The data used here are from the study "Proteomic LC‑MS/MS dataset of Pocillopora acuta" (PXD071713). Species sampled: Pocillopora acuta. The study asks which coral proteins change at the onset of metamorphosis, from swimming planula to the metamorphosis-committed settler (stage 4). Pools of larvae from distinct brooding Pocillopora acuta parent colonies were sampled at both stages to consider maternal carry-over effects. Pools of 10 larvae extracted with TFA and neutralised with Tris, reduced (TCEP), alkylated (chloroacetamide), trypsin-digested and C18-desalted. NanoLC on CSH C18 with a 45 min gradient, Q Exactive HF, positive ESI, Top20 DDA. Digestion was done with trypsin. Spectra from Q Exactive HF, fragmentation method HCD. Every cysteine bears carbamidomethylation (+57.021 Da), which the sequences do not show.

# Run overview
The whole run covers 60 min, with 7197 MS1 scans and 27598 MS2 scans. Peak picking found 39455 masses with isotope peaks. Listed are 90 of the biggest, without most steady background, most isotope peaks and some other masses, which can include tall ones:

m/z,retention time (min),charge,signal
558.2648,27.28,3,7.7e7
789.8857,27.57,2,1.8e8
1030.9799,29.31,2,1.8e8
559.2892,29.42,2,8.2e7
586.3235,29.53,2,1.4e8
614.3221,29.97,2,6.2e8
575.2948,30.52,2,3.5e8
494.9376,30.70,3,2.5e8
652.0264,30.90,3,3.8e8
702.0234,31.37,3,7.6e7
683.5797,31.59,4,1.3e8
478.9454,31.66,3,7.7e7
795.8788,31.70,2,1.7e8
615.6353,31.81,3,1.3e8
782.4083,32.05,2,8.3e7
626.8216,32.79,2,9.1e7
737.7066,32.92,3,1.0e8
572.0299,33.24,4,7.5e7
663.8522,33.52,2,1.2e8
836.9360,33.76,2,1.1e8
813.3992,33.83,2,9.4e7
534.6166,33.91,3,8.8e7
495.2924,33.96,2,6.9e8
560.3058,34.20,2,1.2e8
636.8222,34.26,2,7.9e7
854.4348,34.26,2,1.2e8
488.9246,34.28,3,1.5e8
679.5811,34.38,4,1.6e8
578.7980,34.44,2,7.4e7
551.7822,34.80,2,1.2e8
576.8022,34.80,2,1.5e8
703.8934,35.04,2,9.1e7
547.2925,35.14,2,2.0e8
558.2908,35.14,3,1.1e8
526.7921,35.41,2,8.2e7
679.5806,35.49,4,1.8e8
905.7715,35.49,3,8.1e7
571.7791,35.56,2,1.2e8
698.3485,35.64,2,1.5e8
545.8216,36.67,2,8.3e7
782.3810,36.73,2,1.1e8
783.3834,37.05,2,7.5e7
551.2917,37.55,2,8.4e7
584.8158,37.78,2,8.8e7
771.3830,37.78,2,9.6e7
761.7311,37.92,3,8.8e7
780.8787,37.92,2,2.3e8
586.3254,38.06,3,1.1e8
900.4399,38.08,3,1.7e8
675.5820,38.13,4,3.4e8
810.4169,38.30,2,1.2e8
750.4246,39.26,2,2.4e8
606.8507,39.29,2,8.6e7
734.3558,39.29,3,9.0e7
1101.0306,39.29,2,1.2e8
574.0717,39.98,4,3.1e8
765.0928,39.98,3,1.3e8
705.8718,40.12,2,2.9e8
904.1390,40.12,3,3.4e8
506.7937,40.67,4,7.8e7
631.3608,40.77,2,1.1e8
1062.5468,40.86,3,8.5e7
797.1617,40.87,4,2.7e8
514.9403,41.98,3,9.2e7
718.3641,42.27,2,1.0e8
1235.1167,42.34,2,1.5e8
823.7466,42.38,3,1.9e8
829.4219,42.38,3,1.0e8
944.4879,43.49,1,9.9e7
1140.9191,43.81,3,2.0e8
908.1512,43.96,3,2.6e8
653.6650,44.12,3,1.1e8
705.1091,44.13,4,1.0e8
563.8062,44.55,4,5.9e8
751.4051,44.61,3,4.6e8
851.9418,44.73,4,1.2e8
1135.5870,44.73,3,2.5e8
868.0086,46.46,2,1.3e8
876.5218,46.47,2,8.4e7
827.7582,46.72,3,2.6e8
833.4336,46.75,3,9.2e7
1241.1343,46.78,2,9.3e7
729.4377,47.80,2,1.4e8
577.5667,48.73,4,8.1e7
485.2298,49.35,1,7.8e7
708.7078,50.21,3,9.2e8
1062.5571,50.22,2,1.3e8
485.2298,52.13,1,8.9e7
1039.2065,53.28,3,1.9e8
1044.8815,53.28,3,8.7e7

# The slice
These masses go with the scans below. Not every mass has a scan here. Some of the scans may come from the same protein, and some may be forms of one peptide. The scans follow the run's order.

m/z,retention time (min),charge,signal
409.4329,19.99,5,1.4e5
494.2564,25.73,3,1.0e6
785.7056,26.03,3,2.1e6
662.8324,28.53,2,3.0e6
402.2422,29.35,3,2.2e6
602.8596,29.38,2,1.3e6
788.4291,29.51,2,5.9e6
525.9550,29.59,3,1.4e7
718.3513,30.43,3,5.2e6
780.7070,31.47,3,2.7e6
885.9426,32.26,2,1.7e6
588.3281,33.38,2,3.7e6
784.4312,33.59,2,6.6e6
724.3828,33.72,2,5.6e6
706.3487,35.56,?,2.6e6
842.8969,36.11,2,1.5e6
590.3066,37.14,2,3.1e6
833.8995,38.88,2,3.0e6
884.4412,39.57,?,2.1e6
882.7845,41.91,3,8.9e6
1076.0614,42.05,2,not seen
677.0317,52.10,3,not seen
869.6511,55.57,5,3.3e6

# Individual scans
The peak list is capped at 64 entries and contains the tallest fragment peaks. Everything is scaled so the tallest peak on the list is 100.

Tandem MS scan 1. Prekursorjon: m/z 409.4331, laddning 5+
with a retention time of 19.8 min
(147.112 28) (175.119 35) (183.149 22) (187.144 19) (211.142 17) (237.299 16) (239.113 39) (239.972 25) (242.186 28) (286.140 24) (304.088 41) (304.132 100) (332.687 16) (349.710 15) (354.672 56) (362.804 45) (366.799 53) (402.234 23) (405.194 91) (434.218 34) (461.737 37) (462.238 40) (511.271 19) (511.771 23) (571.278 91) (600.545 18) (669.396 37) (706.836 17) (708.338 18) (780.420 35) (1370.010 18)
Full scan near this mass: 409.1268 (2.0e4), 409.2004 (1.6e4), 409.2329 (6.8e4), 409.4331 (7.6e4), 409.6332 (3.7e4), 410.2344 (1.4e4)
Ions assigned:
y1 +R: 175.12
y3 +MQ: 434.22
y4 +H: 571.28
y4^2: 286.14
y5 +H: 708.34
y5^2: 354.67
y6^2 +T: 405.19
y7^2 +I: 461.74
y8^2 +V: 511.27
b2 +IK: 242.19
internal PI-CO: 183.15
internal PI: 211.14
internal TH: 239.11
y7^2+i: 462.24
y8^2+i: 511.77
Matches:
#1 IKPKPIDTQVITHHMQR with an M+1 precursor, probability 99%
Source protein: Actin-related protein 3 (PMEA_00034521, A0AAU9XZX5, Pocillopora meandrina)

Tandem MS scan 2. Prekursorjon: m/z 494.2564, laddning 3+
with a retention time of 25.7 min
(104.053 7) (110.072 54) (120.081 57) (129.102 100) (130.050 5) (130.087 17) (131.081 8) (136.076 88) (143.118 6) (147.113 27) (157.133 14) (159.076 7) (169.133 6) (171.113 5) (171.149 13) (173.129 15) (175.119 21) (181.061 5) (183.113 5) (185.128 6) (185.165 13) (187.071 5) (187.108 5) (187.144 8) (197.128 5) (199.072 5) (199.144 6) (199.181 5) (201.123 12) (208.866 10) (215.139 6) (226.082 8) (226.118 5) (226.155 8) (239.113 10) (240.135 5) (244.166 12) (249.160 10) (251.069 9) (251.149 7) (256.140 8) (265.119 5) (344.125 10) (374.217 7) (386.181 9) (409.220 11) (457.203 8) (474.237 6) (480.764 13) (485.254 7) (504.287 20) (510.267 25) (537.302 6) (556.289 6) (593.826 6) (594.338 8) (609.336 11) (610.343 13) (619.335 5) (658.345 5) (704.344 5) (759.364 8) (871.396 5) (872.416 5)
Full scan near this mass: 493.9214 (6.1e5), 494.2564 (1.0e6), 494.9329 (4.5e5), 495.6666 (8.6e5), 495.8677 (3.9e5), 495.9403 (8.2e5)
Ions assigned:
y1 +K: 147.11
y4 +PM[Oxidation]I: 504.29
y8^2: 480.76
y9^2 +L: 537.30
y1-H2O: 129.10
y1-NH3: 130.09
b2-H2O: 226.08
imm M: 104.05
imm Y: 136.08
Matches:
#1 ENYLNDVKPM[Oxidation]IK with an M+1 precursor, probability 75%
Source protein: glutathione transferase (PMEA_00024157, A0AAU9XIM6, Pocillopora meandrina), if the peptide is right

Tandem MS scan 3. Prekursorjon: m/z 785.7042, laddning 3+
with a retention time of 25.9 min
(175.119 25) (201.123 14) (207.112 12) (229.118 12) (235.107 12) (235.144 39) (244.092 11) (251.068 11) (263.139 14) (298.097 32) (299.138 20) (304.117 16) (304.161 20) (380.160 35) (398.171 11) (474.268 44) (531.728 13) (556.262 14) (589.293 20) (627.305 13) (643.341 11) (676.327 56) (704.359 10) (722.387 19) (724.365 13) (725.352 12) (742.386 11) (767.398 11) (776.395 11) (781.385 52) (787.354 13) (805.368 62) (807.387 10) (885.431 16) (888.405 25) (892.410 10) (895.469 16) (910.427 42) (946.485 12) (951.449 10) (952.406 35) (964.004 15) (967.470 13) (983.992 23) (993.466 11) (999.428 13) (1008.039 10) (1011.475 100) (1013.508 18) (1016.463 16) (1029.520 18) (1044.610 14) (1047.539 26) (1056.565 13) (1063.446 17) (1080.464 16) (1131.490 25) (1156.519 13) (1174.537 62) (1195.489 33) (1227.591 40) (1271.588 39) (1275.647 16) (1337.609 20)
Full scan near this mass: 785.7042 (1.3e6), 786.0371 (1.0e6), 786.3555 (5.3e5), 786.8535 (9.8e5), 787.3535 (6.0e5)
Ions assigned:
y1 +R: 175.12
y2 +E: 304.16
y4 +GI: 474.27
y5 +D: 589.29
y6 +S: 676.33
y7 +E: 805.37
y8 +M[Oxidation]: 952.41
y9 +Q: 1080.46
y10 +D: 1195.49
b2 +YV: 263.14
b8: 946.49
b9 +T: 1047.54
b11 +LD: 1275.65
y7-H2O: 787.35
y8-CH4SO: 888.41
y9-CH4SO: 1016.46
y9-NH3: 1063.45
y9-H2O^2: 531.73
y10-CH4SO: 1131.49
b9-H2O: 1029.52
a2: 235.14
internal PLTED: 556.26
Matches:
#1 YVKPLTEDTLDQM[Oxidation]ESDGIER, probability 99%
Source protein: Ferrochelatase, mitochondrial (pdam_00011233, A0A3M6U6P9, Pocillopora damicornis)
Likely co-fragmented peptide: FSYYTEGNSQTFK, charge 2, m/z 786.35; its peaks: b2 235.11, b3 398.17, y6 724.37, y7 781.39, y8 910.43, y9 1011.48, y10 1174.54, y11 1337.61

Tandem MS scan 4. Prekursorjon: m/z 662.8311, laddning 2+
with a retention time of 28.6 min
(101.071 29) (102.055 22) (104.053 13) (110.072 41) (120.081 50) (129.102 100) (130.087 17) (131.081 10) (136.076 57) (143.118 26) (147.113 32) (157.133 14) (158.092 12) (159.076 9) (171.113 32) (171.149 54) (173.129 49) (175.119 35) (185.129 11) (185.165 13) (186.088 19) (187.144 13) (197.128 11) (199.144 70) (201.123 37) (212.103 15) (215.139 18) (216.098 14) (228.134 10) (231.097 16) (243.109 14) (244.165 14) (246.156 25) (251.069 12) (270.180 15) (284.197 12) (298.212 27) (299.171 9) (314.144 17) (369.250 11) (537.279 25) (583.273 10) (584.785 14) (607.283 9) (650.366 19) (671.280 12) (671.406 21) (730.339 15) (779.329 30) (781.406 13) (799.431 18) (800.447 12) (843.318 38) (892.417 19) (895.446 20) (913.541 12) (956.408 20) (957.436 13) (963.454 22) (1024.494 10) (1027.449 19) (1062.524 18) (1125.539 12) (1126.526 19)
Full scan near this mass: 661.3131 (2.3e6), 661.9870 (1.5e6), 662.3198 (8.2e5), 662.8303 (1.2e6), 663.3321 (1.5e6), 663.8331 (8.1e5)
Ions assigned:
y1 +R: 175.12
y2 +A: 246.16
y5 +YM[Oxidation]D: 671.28
y8 +LGD: 956.41
y9 +A: 1027.45
y10 +V: 1126.53
b2 +VV: 199.14
b3 +V: 298.21
b4 +A: 369.25
y1-NH3: 158.09
y5-CH4SO: 607.28
y7-CH4SO: 779.33
y8-CH4SO: 892.42
y9-CH4SO: 963.45
y10-CH4SO: 1062.52
b8-H2O: 799.43
a2: 171.15
internal VVA: 270.18
internal VAL: 284.20
imm M: 104.05
imm Y: 136.08
Matches:
#1 VVVALGDYM[Oxidation]DAR, probability 99%
Source protein: RNA helicase (pdam_00023652, A0A3M6TQ04, Pocillopora damicornis)

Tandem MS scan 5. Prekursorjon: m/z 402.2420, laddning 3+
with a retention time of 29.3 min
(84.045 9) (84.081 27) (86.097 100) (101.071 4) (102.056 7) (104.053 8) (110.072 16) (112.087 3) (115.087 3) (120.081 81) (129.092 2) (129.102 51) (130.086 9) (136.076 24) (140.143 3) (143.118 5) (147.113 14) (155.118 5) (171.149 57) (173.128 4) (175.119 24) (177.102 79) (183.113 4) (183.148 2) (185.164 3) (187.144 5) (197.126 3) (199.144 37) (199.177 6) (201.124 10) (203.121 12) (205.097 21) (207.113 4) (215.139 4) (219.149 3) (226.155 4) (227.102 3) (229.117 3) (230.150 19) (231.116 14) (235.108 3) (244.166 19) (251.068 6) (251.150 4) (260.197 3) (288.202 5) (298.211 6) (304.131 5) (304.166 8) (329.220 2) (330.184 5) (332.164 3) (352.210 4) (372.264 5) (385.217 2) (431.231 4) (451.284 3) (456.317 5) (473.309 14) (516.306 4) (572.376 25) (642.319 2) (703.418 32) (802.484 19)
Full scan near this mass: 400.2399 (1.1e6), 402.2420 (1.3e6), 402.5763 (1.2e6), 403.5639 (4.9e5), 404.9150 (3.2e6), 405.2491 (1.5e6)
Ions assigned:
y1 +K: 147.11
y2 +P: 244.17
y3 +K: 372.26
y4 +T: 473.31
y5 +V: 572.38
y6 +M: 703.42
y6^2: 352.21
y7 +V: 802.48
y8^2 +V: 451.28
b2 +GF: 205.10
b3 +V: 304.17
y1-H2O: 129.10
y1-NH3: 130.09
y2-H2O: 226.16
a2: 177.10
internal VVV: 298.21
internal VTK: 329.22
internal VVM: 330.18
internal MVT: 332.16
internal VMVT: 431.23
imm K-NH3: 84.08
imm M: 104.05
imm F: 120.08
Matches:
#1 GFVVVMVTKPK, probability 99%
Source protein: UV excision repair protein RAD23 (pdam_00005915, A0A3M6TBG0, Pocillopora damicornis)

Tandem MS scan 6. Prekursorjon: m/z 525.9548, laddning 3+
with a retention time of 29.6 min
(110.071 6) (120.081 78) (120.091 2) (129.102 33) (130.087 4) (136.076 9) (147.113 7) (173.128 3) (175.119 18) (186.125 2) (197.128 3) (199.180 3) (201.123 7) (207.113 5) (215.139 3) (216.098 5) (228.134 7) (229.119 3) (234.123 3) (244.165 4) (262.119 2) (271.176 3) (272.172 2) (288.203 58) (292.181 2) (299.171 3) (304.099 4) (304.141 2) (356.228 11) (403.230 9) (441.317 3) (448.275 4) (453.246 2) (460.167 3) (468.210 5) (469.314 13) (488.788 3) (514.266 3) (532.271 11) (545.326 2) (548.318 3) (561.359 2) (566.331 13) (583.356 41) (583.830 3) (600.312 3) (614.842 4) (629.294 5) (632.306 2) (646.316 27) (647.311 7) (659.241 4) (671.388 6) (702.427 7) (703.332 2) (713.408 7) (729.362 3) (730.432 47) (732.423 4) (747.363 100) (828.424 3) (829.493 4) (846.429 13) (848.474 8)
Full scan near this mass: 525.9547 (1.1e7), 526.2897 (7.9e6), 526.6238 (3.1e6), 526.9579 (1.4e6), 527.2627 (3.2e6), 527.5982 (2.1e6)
Ions assigned:
y1 +R: 175.12
y2 +I: 288.20
y3 +D: 403.23
y4 +E: 532.27
y5 +N: 646.32
y6 +T: 747.36
y7 +V: 846.43
b2 +KG: 186.13
b4 +VA: 356.23
b5 +I: 469.31
b6 +N: 583.36
b6^2: 292.18
b7 +F: 730.43
b8 +V: 829.49
y2-NH3: 271.18
y4-H2O: 514.27
y5-NH3: 629.29
y7-H2O: 828.42
b6-NH3: 566.33
a5: 441.32
a7: 702.43
internal VT-CO: 173.13
internal VT: 201.12
internal TN: 216.10
internal IN: 228.13
internal DI: 229.12
internal NF-CO: 234.12
internal NF: 262.12
internal AIN: 299.17
internal TNED: 460.17
imm F: 120.08
Matches:
#1 KGVAINFVTNEDIR, probability 99%
Source protein: RNA helicase (pdam_00023652, A0A3M6TQ04, Pocillopora damicornis)

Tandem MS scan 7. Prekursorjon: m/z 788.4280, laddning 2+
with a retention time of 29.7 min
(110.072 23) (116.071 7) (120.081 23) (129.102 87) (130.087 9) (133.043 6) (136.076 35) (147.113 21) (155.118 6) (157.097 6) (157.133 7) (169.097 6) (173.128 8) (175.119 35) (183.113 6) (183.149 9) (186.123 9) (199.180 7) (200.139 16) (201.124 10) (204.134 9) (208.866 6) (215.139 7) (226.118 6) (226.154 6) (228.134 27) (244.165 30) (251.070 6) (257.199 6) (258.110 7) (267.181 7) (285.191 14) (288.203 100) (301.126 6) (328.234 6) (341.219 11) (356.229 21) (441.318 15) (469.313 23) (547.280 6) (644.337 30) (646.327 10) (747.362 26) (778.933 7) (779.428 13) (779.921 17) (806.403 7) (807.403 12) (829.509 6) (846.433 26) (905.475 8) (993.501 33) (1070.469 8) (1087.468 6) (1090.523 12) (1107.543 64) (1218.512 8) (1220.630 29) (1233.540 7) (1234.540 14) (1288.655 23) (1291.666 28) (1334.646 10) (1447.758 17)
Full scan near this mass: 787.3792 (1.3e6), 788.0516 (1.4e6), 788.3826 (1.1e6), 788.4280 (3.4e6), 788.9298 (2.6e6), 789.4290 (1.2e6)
The same neutral mass as scan 6, at another charge and at about the same time. The peaks in common include that scan's b2, b4, b5, y1, y2, y6 and y7.
Ions assigned:
y1 +R: 175.12
y2 +I: 288.20
y6: 747.36
y7 +V: 846.43
y8 +F: 993.50
y9 +N: 1107.54
y10 +I: 1220.63
y11 +A: 1291.67
y13 +GV: 1447.76
b2 +KG: 186.12
b3 +V: 285.19
b4 +A: 356.23
b5 +I: 469.31
b12: 1288.66
y9-NH3: 1090.52
b2-NH3: 169.10
b3-H2O: 267.18
a3: 257.20
a4: 328.23
a5: 441.32
precursor-H2O^2: 779.43
precursor-NH3^2: 779.92
internal GV-CO: 129.10
internal GV: 157.10
internal VT-CO: 173.13
internal VT-H2O: 183.11
internal IN-CO: 200.14
internal VT: 201.12
internal IN: 228.13
internal GVAI: 341.22
imm F: 120.08
Matches:
#1 KGVAINFVTNEDIR, probability 99%
Source protein: RNA helicase (pdam_00023652, A0A3M6TQ04, Pocillopora damicornis)

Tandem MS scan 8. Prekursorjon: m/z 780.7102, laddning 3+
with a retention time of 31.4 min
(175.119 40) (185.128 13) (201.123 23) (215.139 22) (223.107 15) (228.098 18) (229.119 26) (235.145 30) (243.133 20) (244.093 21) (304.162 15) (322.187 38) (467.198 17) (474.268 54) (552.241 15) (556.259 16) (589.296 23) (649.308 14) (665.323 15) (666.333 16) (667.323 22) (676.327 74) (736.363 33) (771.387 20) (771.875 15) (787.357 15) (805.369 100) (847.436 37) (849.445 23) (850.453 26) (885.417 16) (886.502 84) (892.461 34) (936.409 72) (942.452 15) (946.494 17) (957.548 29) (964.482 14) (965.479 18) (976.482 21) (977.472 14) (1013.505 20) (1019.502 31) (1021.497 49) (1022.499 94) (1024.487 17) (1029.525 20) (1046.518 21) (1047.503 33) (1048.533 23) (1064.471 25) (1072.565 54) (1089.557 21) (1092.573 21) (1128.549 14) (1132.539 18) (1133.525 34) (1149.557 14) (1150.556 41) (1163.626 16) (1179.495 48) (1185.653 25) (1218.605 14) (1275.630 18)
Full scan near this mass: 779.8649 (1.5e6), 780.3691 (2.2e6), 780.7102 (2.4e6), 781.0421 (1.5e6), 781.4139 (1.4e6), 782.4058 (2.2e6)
Ions assigned:
y1 +R: 175.12
y2 +E: 304.16
y4 +GI: 474.27
y5 +D: 589.30
y6 +S: 676.33
y7 +E: 805.37
y8 +M: 936.41
y9 +Q: 1064.47
y10 +D: 1179.50
b8: 946.49
y7-H2O: 787.36
b9-H2O: 1029.53
a2: 235.15
internal PLTED: 556.26
Matches:
#1 YVKPLTEDTLDQMESDGIER with an M+1 precursor, probability 99%
Source protein: Ferrochelatase, mitochondrial (pdam_00011233, A0A3M6U6P9, Pocillopora damicornis)

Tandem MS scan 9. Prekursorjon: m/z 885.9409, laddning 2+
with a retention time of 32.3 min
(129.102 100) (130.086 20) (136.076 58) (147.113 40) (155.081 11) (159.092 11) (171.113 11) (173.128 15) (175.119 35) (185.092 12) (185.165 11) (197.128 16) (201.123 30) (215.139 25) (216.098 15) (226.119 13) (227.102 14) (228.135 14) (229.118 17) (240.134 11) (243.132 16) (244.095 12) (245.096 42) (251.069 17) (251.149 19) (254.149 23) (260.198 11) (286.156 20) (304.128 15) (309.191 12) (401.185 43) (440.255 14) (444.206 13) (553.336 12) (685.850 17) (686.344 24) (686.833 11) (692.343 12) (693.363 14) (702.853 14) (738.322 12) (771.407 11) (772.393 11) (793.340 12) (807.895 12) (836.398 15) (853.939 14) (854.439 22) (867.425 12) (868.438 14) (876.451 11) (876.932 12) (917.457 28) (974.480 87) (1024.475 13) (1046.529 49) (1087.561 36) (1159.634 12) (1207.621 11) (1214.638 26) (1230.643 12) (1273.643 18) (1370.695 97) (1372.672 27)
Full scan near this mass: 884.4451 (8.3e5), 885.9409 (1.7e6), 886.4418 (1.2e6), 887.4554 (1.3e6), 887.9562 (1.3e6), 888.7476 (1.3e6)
Ions assigned:
y1 +K: 147.11
y2 +I: 260.20
y6: 692.34
y8 +PQ: 917.46
y9 +G: 974.48
y10 +L: 1087.56
y11 +W: 1273.64
y12 +P: 1370.70
y12^2: 685.85
y14^2 +PM[Oxidation]: 807.90
y15^2 +G: 836.40
b3 +VGP: 254.15
b4 +M[Oxidation]: 401.19
y1-NH3: 130.09
a2: 129.10
precursor-CH4SO^2: 853.94
precursor-H2O^2: 876.93
internal GP: 155.08
internal LG: 171.11
internal SI-CO: 173.13
internal SI: 201.12
internal PQ: 226.12
internal PM[Oxidation]: 245.10
imm W: 159.09
precursor-CH4SO^2+i: 854.44
Matches:
#1 VGPM[Oxidation]PWLGPQTEDSIK, probability 99%
Source protein: Ferrochelatase, mitochondrial (pdam_00011233, A0A3M6U6P9, Pocillopora damicornis)

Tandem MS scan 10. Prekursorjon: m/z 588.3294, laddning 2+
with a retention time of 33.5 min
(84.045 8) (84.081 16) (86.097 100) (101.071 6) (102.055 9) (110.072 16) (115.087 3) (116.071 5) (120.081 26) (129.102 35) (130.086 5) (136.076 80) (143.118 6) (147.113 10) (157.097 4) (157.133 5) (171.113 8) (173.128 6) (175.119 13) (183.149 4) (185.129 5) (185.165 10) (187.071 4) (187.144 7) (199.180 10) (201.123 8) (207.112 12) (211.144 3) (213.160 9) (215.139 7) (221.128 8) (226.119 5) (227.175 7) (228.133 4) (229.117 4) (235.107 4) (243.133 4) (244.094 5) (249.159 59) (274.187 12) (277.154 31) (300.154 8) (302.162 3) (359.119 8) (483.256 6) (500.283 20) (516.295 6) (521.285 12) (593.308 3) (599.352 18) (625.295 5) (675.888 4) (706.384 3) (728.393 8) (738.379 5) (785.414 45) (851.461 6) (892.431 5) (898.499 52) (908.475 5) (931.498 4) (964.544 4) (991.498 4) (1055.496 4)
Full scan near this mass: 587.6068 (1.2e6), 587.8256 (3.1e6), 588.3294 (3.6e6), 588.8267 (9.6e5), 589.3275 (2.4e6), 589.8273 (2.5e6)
Ions assigned:
y1 +R: 175.12
y2 +V: 274.19
y4 +PE: 500.28
y5 +V: 599.35
y6 +E: 728.39
y7 +G: 785.41
y8 +L: 898.50
b2 +YL: 277.15
y4-NH3: 483.26
a2: 249.16
internal LG-CO: 143.12
internal LG: 171.11
internal GE: 187.07
internal LL-CO: 199.18
internal EV-CO: 201.12
internal LL: 227.18
internal EV: 229.12
internal LGE: 300.15
imm E-H2O: 84.05
imm L/I: 86.10
imm E: 102.06
imm Y: 136.08
Matches:
#1 YLLGEVPEVR with an M+1 precursor, probability 99%
Source protein: Rhodanese domain-containing protein (pdam_00004704, A0A3M6UCP0, Pocillopora damicornis)

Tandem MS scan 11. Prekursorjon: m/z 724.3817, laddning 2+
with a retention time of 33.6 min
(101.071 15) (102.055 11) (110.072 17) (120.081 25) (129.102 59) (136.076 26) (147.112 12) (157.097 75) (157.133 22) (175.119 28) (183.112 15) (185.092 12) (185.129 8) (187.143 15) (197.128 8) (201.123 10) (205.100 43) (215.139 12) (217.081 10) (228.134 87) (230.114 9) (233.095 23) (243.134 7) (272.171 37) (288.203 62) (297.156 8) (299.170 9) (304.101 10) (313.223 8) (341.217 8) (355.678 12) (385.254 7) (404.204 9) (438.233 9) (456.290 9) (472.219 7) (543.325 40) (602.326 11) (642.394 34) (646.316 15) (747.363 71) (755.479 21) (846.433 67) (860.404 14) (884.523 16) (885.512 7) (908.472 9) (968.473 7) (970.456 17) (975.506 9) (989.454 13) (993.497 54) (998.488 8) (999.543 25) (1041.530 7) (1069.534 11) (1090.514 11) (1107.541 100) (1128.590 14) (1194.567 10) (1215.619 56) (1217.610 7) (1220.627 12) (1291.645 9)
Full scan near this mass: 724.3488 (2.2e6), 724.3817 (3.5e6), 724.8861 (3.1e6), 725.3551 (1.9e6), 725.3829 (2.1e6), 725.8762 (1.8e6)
Compared with scan 7, this peptide measures about 128.09 Da lighter. The peaks in common include scan 7's y1, y2, y6, y7, y8, y9 and y10. Moved by the same mass: that scan's b3 to 157.10 (b2 here), b4 to 228.13 (b3 here), b5 to 341.22 (b4 here).
Ions assigned:
y1 +R: 175.12
y2 +I: 288.20
y5 +NED: 646.32
y6 +T: 747.36
y7 +V: 846.43
y8 +F: 993.50
y9 +N: 1107.54
y10 +I: 1220.63
b2 +GV: 157.10
b3 +A: 228.13
b4 +I: 341.22
b6 +NF: 602.33
y9-NH3: 1090.51
b5-NH3: 438.23
a2: 129.10
a4: 313.22
internal AI-CO: 157.13
internal VT-H2O: 183.11
internal AI: 185.13
internal VT: 201.12
internal AIN: 299.17
imm E: 102.06
imm F: 120.08
Matches:
#1 GVAINFVTNEDIR, probability 99%
Source protein: RNA helicase (pdam_00023652, A0A3M6TQ04, Pocillopora damicornis)
Likely co-fragmented peptide: TMSEDELVSAIPR, charge 2, m/z 724.36; its peaks: b2 233.10, y2 272.17, y3 385.25, y4 456.29, y5 543.33, y6 642.39, y7 755.48, y8 884.52, y9 999.54, y10 1128.59, y11 1215.62

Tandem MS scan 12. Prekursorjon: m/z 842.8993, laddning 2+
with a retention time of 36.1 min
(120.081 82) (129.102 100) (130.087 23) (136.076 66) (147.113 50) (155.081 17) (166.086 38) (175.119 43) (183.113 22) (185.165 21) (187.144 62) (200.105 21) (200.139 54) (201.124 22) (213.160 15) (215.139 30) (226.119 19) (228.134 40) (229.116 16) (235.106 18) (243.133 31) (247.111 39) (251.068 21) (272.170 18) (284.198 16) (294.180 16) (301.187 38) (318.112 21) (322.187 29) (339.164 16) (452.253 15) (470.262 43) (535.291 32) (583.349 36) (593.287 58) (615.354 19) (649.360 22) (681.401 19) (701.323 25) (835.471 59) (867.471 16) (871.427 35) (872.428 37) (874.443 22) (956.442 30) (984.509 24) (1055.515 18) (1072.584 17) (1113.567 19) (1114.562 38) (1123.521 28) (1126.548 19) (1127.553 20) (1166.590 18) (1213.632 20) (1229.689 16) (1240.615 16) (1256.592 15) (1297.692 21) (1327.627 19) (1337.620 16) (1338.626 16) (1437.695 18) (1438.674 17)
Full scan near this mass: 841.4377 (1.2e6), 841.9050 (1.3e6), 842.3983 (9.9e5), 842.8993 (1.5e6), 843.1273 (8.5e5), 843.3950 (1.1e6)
Ions assigned:
y1 +R: 175.12
y2 +F: 322.19
y9: 1123.52
y11 +DV: 1337.62
b2 +VM[Oxidation]: 247.11
b2-CH4SO: 183.11
imm F: 120.08
y11+i: 1338.63
Matches:
#1 VM[Oxidation]VDVAENQLMDFR with an M+2 precursor, probability 65%
Source protein: glutathione transferase (PMEA_00024157, A0AAU9XIM6, Pocillopora meandrina), if the peptide is right

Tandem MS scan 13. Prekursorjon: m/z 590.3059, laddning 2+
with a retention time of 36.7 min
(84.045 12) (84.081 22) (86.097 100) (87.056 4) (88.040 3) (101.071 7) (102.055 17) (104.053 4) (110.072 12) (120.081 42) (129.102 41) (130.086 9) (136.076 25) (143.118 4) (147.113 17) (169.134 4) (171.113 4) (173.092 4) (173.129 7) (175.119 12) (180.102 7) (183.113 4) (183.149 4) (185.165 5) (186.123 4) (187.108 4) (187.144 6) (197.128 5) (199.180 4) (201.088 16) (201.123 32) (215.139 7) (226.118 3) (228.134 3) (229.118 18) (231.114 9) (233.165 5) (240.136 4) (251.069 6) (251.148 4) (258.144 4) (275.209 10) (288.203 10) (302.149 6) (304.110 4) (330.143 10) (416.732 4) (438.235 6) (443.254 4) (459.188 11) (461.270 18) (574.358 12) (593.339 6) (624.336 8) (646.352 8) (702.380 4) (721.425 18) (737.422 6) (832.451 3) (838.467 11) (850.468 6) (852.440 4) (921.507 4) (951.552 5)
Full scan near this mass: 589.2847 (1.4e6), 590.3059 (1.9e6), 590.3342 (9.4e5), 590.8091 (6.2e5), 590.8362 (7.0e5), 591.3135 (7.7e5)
Ions assigned:
y1 +K: 147.11
y2 +K: 275.21
y4 +GE: 461.27
y5 +L: 574.36
y6 +F: 721.43
y7 +E: 850.47
y8 +A: 921.51
b3 +[Gln->pyro-Glu]-QFA: 330.14
b4 +E: 459.19
y1-H2O: 129.10
y1-NH3: 130.09
y7-H2O: 832.45
y7-H2O^2: 416.73
a1: 84.05
a2: 231.11
a3: 302.15
internal LG-CO: 143.12
internal LG: 171.11
internal AE-CO: 173.09
internal AE: 201.09
internal EK-H2O: 240.14
internal EK: 258.14
imm K-NH3: 84.08
imm L/I: 86.10
imm Q: 101.07
imm E: 102.06
imm F: 120.08
Matches:
#1 [Gln->pyro-Glu]-QFAEFLGEKK, probability 99%
Source protein: glutathione transferase (PMEA_00024157, A0AAU9XIM6, Pocillopora meandrina)
Likely co-fragmented peptide: DLLTLSVYQK, charge 2, m/z 590.34; its peaks: b2 229.12, y3 438.24, y5 624.34, y6 737.42, y7 838.47, y8 951.55

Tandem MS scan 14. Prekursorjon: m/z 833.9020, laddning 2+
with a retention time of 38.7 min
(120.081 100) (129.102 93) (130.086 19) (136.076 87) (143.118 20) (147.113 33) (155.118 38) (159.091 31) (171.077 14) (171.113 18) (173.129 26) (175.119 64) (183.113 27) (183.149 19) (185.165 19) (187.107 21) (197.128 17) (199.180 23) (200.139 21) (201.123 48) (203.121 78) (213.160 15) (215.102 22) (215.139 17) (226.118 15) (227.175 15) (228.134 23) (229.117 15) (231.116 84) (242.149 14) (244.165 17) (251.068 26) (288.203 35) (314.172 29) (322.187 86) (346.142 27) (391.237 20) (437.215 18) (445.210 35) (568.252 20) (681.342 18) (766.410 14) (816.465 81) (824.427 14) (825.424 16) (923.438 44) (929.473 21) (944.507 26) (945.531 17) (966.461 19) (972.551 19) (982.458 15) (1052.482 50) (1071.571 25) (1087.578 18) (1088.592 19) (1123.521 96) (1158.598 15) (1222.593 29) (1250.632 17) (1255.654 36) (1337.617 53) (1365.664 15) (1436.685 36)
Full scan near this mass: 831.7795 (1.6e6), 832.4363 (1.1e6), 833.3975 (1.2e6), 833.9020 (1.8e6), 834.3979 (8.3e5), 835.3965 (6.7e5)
Ions assigned:
y1 +R: 175.12
y2 +F: 322.19
y3 +D: 437.22
y4 +M: 568.25
y5 +L: 681.34
y7 +NQ: 923.44
y8 +E: 1052.48
y9 +A: 1123.52
y10 +V: 1222.59
y11 +D: 1337.62
y12 +V: 1436.69
b2 +VM: 231.12
b4 +VD: 445.21
a2: 203.12
internal VDV: 314.17
internal MVD: 346.14
imm F: 120.08
Matches:
#1 VMVDVAENQLMDFR, probability 99%
Source protein: glutathione transferase (PMEA_00024157, A0AAU9XIM6, Pocillopora meandrina)

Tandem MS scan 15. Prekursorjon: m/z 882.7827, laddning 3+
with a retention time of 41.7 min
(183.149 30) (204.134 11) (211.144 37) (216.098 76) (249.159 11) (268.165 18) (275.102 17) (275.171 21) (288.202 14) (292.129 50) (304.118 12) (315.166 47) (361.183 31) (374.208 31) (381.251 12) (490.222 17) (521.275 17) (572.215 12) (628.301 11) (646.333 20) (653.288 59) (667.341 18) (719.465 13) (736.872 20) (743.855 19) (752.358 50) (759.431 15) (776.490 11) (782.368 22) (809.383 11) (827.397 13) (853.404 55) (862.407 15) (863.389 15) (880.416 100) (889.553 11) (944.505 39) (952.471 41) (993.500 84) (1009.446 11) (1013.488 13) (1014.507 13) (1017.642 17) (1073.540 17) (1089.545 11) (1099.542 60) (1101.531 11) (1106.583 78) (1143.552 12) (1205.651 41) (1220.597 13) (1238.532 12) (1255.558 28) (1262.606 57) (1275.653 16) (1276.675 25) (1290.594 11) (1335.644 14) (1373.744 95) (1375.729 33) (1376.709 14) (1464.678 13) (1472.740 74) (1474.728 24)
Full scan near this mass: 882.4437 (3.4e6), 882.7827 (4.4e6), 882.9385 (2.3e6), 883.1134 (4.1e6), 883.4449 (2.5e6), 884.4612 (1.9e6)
Ions assigned: no ion series assigned
Matches: unidentified
Part of the spectrum fits: YQPLYFVADSFQSAK, charge 2, m/z 882.43; its peaks: b2 292.13, y6 667.34, y7 782.37, y8 853.40, y9 952.47, y10 1099.54, y11 1262.61, y13 1472.74

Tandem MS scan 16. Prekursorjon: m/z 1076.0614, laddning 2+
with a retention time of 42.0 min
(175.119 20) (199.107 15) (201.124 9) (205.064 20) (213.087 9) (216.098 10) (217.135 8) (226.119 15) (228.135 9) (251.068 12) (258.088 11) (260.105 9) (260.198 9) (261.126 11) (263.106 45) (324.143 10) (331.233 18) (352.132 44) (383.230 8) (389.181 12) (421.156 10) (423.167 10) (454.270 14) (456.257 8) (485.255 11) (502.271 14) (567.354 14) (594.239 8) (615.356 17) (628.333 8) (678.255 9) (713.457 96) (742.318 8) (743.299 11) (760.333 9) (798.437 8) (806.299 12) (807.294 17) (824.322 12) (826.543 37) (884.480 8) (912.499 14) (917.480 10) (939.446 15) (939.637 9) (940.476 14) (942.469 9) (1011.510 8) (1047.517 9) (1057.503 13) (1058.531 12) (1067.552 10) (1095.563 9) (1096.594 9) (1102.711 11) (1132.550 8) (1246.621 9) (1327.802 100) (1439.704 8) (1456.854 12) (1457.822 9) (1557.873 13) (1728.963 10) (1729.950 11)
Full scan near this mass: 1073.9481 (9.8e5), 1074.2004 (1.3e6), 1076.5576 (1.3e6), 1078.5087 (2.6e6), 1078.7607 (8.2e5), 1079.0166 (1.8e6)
Ions assigned:
y2 +IK: 260.20
y3 +A: 331.23
y7: 713.46
y8 +L: 826.54
y9 +I: 939.64
y12 +PQY: 1327.80
y13 +E: 1456.85
y14 +T: 1557.87
y16 +GN: 1728.96
b2 +M[Oxidation]G: 205.06
b3 +F: 352.13
b4 +A: 423.17
b6 +GN: 594.24
b8 +TE: 824.32
b7-NH3: 678.26
b8-CH4SO: 760.33
b8-H2O: 806.30
b8-NH3: 807.29
a3: 324.14
precursor-NH3^2: 1067.55
internal PT: 199.11
internal NT: 216.10
internal PQ: 226.12
internal LPTA: 383.23
internal PQY: 389.18
internal PTAIA: 454.27
internal PQYI: 502.27
internal PTAIAI: 567.35
internal PQYIL: 615.36
Matches:
#1 M[Oxidation]GFAGNTEPQYILPTAIAIK, probability 99%
Source protein: Actin-related protein 3 (PMEA_00034521, A0AAU9XZX5, Pocillopora meandrina)

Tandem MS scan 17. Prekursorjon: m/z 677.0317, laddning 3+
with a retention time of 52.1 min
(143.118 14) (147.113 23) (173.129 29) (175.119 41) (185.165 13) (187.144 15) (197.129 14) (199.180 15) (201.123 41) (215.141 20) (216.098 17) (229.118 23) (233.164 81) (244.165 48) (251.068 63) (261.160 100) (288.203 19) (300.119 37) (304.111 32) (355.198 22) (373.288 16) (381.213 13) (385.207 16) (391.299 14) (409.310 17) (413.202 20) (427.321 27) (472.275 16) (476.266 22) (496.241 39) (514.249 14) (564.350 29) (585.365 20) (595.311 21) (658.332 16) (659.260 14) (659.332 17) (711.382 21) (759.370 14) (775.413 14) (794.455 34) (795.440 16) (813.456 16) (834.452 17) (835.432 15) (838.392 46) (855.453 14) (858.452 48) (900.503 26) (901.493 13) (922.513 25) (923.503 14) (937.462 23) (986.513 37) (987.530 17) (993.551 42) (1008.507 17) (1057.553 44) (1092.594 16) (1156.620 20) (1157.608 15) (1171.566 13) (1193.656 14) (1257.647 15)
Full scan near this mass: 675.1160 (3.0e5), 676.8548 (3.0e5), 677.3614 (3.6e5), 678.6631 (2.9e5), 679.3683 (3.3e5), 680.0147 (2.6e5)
Ions assigned:
y1 +R: 175.12
y2 +I: 288.20
y4 +YI: 564.35
y5 +M[Oxidation]: 711.38
y6 +F: 858.45
y7 +Q: 986.51
y8 +A: 1057.55
y9 +V: 1156.62
y14^2: 835.43
b2 +FL: 261.16
b6: 659.33
y6-CH4SO: 794.46
y7-CH4SO: 922.51
y8-CH4SO: 993.55
b8-H2O: 855.45
a2: 233.16
internal PSD: 300.12
internal PSDL: 413.20
internal PSDLT: 514.25
Matches:
#1 FLVPSDLTVAQFM[Oxidation]YIIR, probability 99%
Source protein: Gamma-aminobutyric acid receptor-associated protein-like 2 (pdam_00017491, A0A3M6TGC8, Pocillopora damicornis)

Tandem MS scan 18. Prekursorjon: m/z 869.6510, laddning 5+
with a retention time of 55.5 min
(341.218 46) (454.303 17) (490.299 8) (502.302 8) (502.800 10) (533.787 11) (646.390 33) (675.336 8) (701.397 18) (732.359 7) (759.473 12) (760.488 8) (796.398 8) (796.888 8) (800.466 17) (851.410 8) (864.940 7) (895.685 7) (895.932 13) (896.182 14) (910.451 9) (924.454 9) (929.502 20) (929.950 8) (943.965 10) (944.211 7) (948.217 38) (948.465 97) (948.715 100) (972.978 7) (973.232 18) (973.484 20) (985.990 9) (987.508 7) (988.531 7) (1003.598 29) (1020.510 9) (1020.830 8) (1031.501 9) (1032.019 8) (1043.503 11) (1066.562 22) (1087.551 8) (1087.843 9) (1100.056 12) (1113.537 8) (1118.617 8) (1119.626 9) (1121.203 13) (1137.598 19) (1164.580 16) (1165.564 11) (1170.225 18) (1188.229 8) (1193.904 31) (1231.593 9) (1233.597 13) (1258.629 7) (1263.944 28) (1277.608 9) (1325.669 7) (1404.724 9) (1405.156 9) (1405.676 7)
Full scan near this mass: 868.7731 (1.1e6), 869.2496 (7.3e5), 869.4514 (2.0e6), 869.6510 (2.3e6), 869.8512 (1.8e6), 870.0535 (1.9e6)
Ions assigned:
y6: 701.40
y7 +V: 800.47
y8 +E: 929.50
y9 +H: 1066.56
y9^2: 533.79
y10 +A: 1137.60
y15^2: 864.94
y17^2 +IE: 985.99
y18^2 +D: 1043.50
y19^2 +L: 1100.06
y20^2 +E: 1164.58
y29^3: 1121.20
y30^3 +F: 1170.23
y31^3 +A: 1193.90
y32^3 +I: 1231.59
y33^3 +P: 1263.94
b3 +NIL: 341.22
b4 +L: 454.30
Matches:
#1 NILLVPIAFTSDHIETLHELDIEYAEEVAHEVGIENIR with an M+2 precursor, probability 90%
Source protein: Ferrochelatase, mitochondrial (pdam_00011233, A0A3M6U6P9, Pocillopora damicornis)

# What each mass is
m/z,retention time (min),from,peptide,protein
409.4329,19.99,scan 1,IKPKPIDTQVITHHMQR with an M+1 precursor,Actin-related protein 3 (A0AAU9XZX5)
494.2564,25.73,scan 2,ENYLNDVKPM[Oxidation]IK with an M+1 precursor (uncertain),"glutathione transferase (A0AAU9XIM6), if the peptide is right"
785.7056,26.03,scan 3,YVKPLTEDTLDQM[Oxidation]ESDGIER,"Ferrochelatase, mitochondrial (A0A3M6U6P9)"
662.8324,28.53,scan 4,VVVALGDYM[Oxidation]DAR,RNA helicase (A0A3M6TQ04)
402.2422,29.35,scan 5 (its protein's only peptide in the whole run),GFVVVMVTKPK,UV excision repair protein RAD23 (A0A3M6TBG0) (rests on one peptide)
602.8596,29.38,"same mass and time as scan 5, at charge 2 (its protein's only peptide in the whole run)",GFVVVMVTKPK,UV excision repair protein RAD23 (A0A3M6TBG0) (rests on one peptide)
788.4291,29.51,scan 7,KGVAINFVTNEDIR,RNA helicase (A0A3M6TQ04)
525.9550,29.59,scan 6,KGVAINFVTNEDIR,RNA helicase (A0A3M6TQ04)
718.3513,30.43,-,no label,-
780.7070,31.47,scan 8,YVKPLTEDTLDQMESDGIER with an M+1 precursor,"Ferrochelatase, mitochondrial (A0A3M6U6P9)"
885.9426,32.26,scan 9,VGPM[Oxidation]PWLGPQTEDSIK,"Ferrochelatase, mitochondrial (A0A3M6U6P9)"
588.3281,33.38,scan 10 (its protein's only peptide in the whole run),YLLGEVPEVR with an M+1 precursor,Rhodanese domain-containing protein (A0A3M6UCP0) (rests on one peptide)
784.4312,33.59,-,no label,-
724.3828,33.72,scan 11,GVAINFVTNEDIR,RNA helicase (A0A3M6TQ04)
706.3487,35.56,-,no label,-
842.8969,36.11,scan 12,VM[Oxidation]VDVAENQLMDFR with an M+2 precursor (uncertain),"glutathione transferase (A0AAU9XIM6), if the peptide is right"
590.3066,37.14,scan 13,[Gln->pyro-Glu]-QFAEFLGEKK,glutathione transferase (A0AAU9XIM6)
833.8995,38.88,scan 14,VMVDVAENQLMDFR,glutathione transferase (A0AAU9XIM6)
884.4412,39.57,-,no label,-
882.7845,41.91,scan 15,no label,-
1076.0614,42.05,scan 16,M[Oxidation]GFAGNTEPQYILPTAIAIK,Actin-related protein 3 (A0AAU9XZX5)
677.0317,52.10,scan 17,FLVPSDLTVAQFM[Oxidation]YIIR,Gamma-aminobutyric acid receptor-associated protein-like 2 (A0A3M6TGC8)
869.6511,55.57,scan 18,NILLVPIAFTSDHIETLHELDIEYAEEVAHEVGIENIR with an M+2 precursor,"Ferrochelatase, mitochondrial (A0A3M6U6P9)"

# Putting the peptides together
- Scans 1 and 16: 2 peptides of Actin-related protein 3 (PMEA_00034521, A0AAU9XZX5, Pocillopora meandrina). These scans cover residues 40-59 and 379-395 of its 439 residues.
- Scans 3, 8, 9 and 18: 3 peptides of Ferrochelatase, mitochondrial (pdam_00011233, A0A3M6U6P9, Pocillopora damicornis). These scans cover residues 168-187, 272-287 and 296-333 of its 390 residues.
- Scans 4, 6, 7 and 11: 3 peptides of RNA helicase (pdam_00023652, A0A3M6TQ04, Pocillopora damicornis). These scans cover residues 129-140 and 381-394 of its 418 residues.
- Scans 13 and 14: 2 peptides of glutathione transferase (PMEA_00024157, A0AAU9XIM6, Pocillopora meandrina). These scans cover residues 120-133 and 162-171 of its 246 residues. Scans 2 and 12 may belong here too.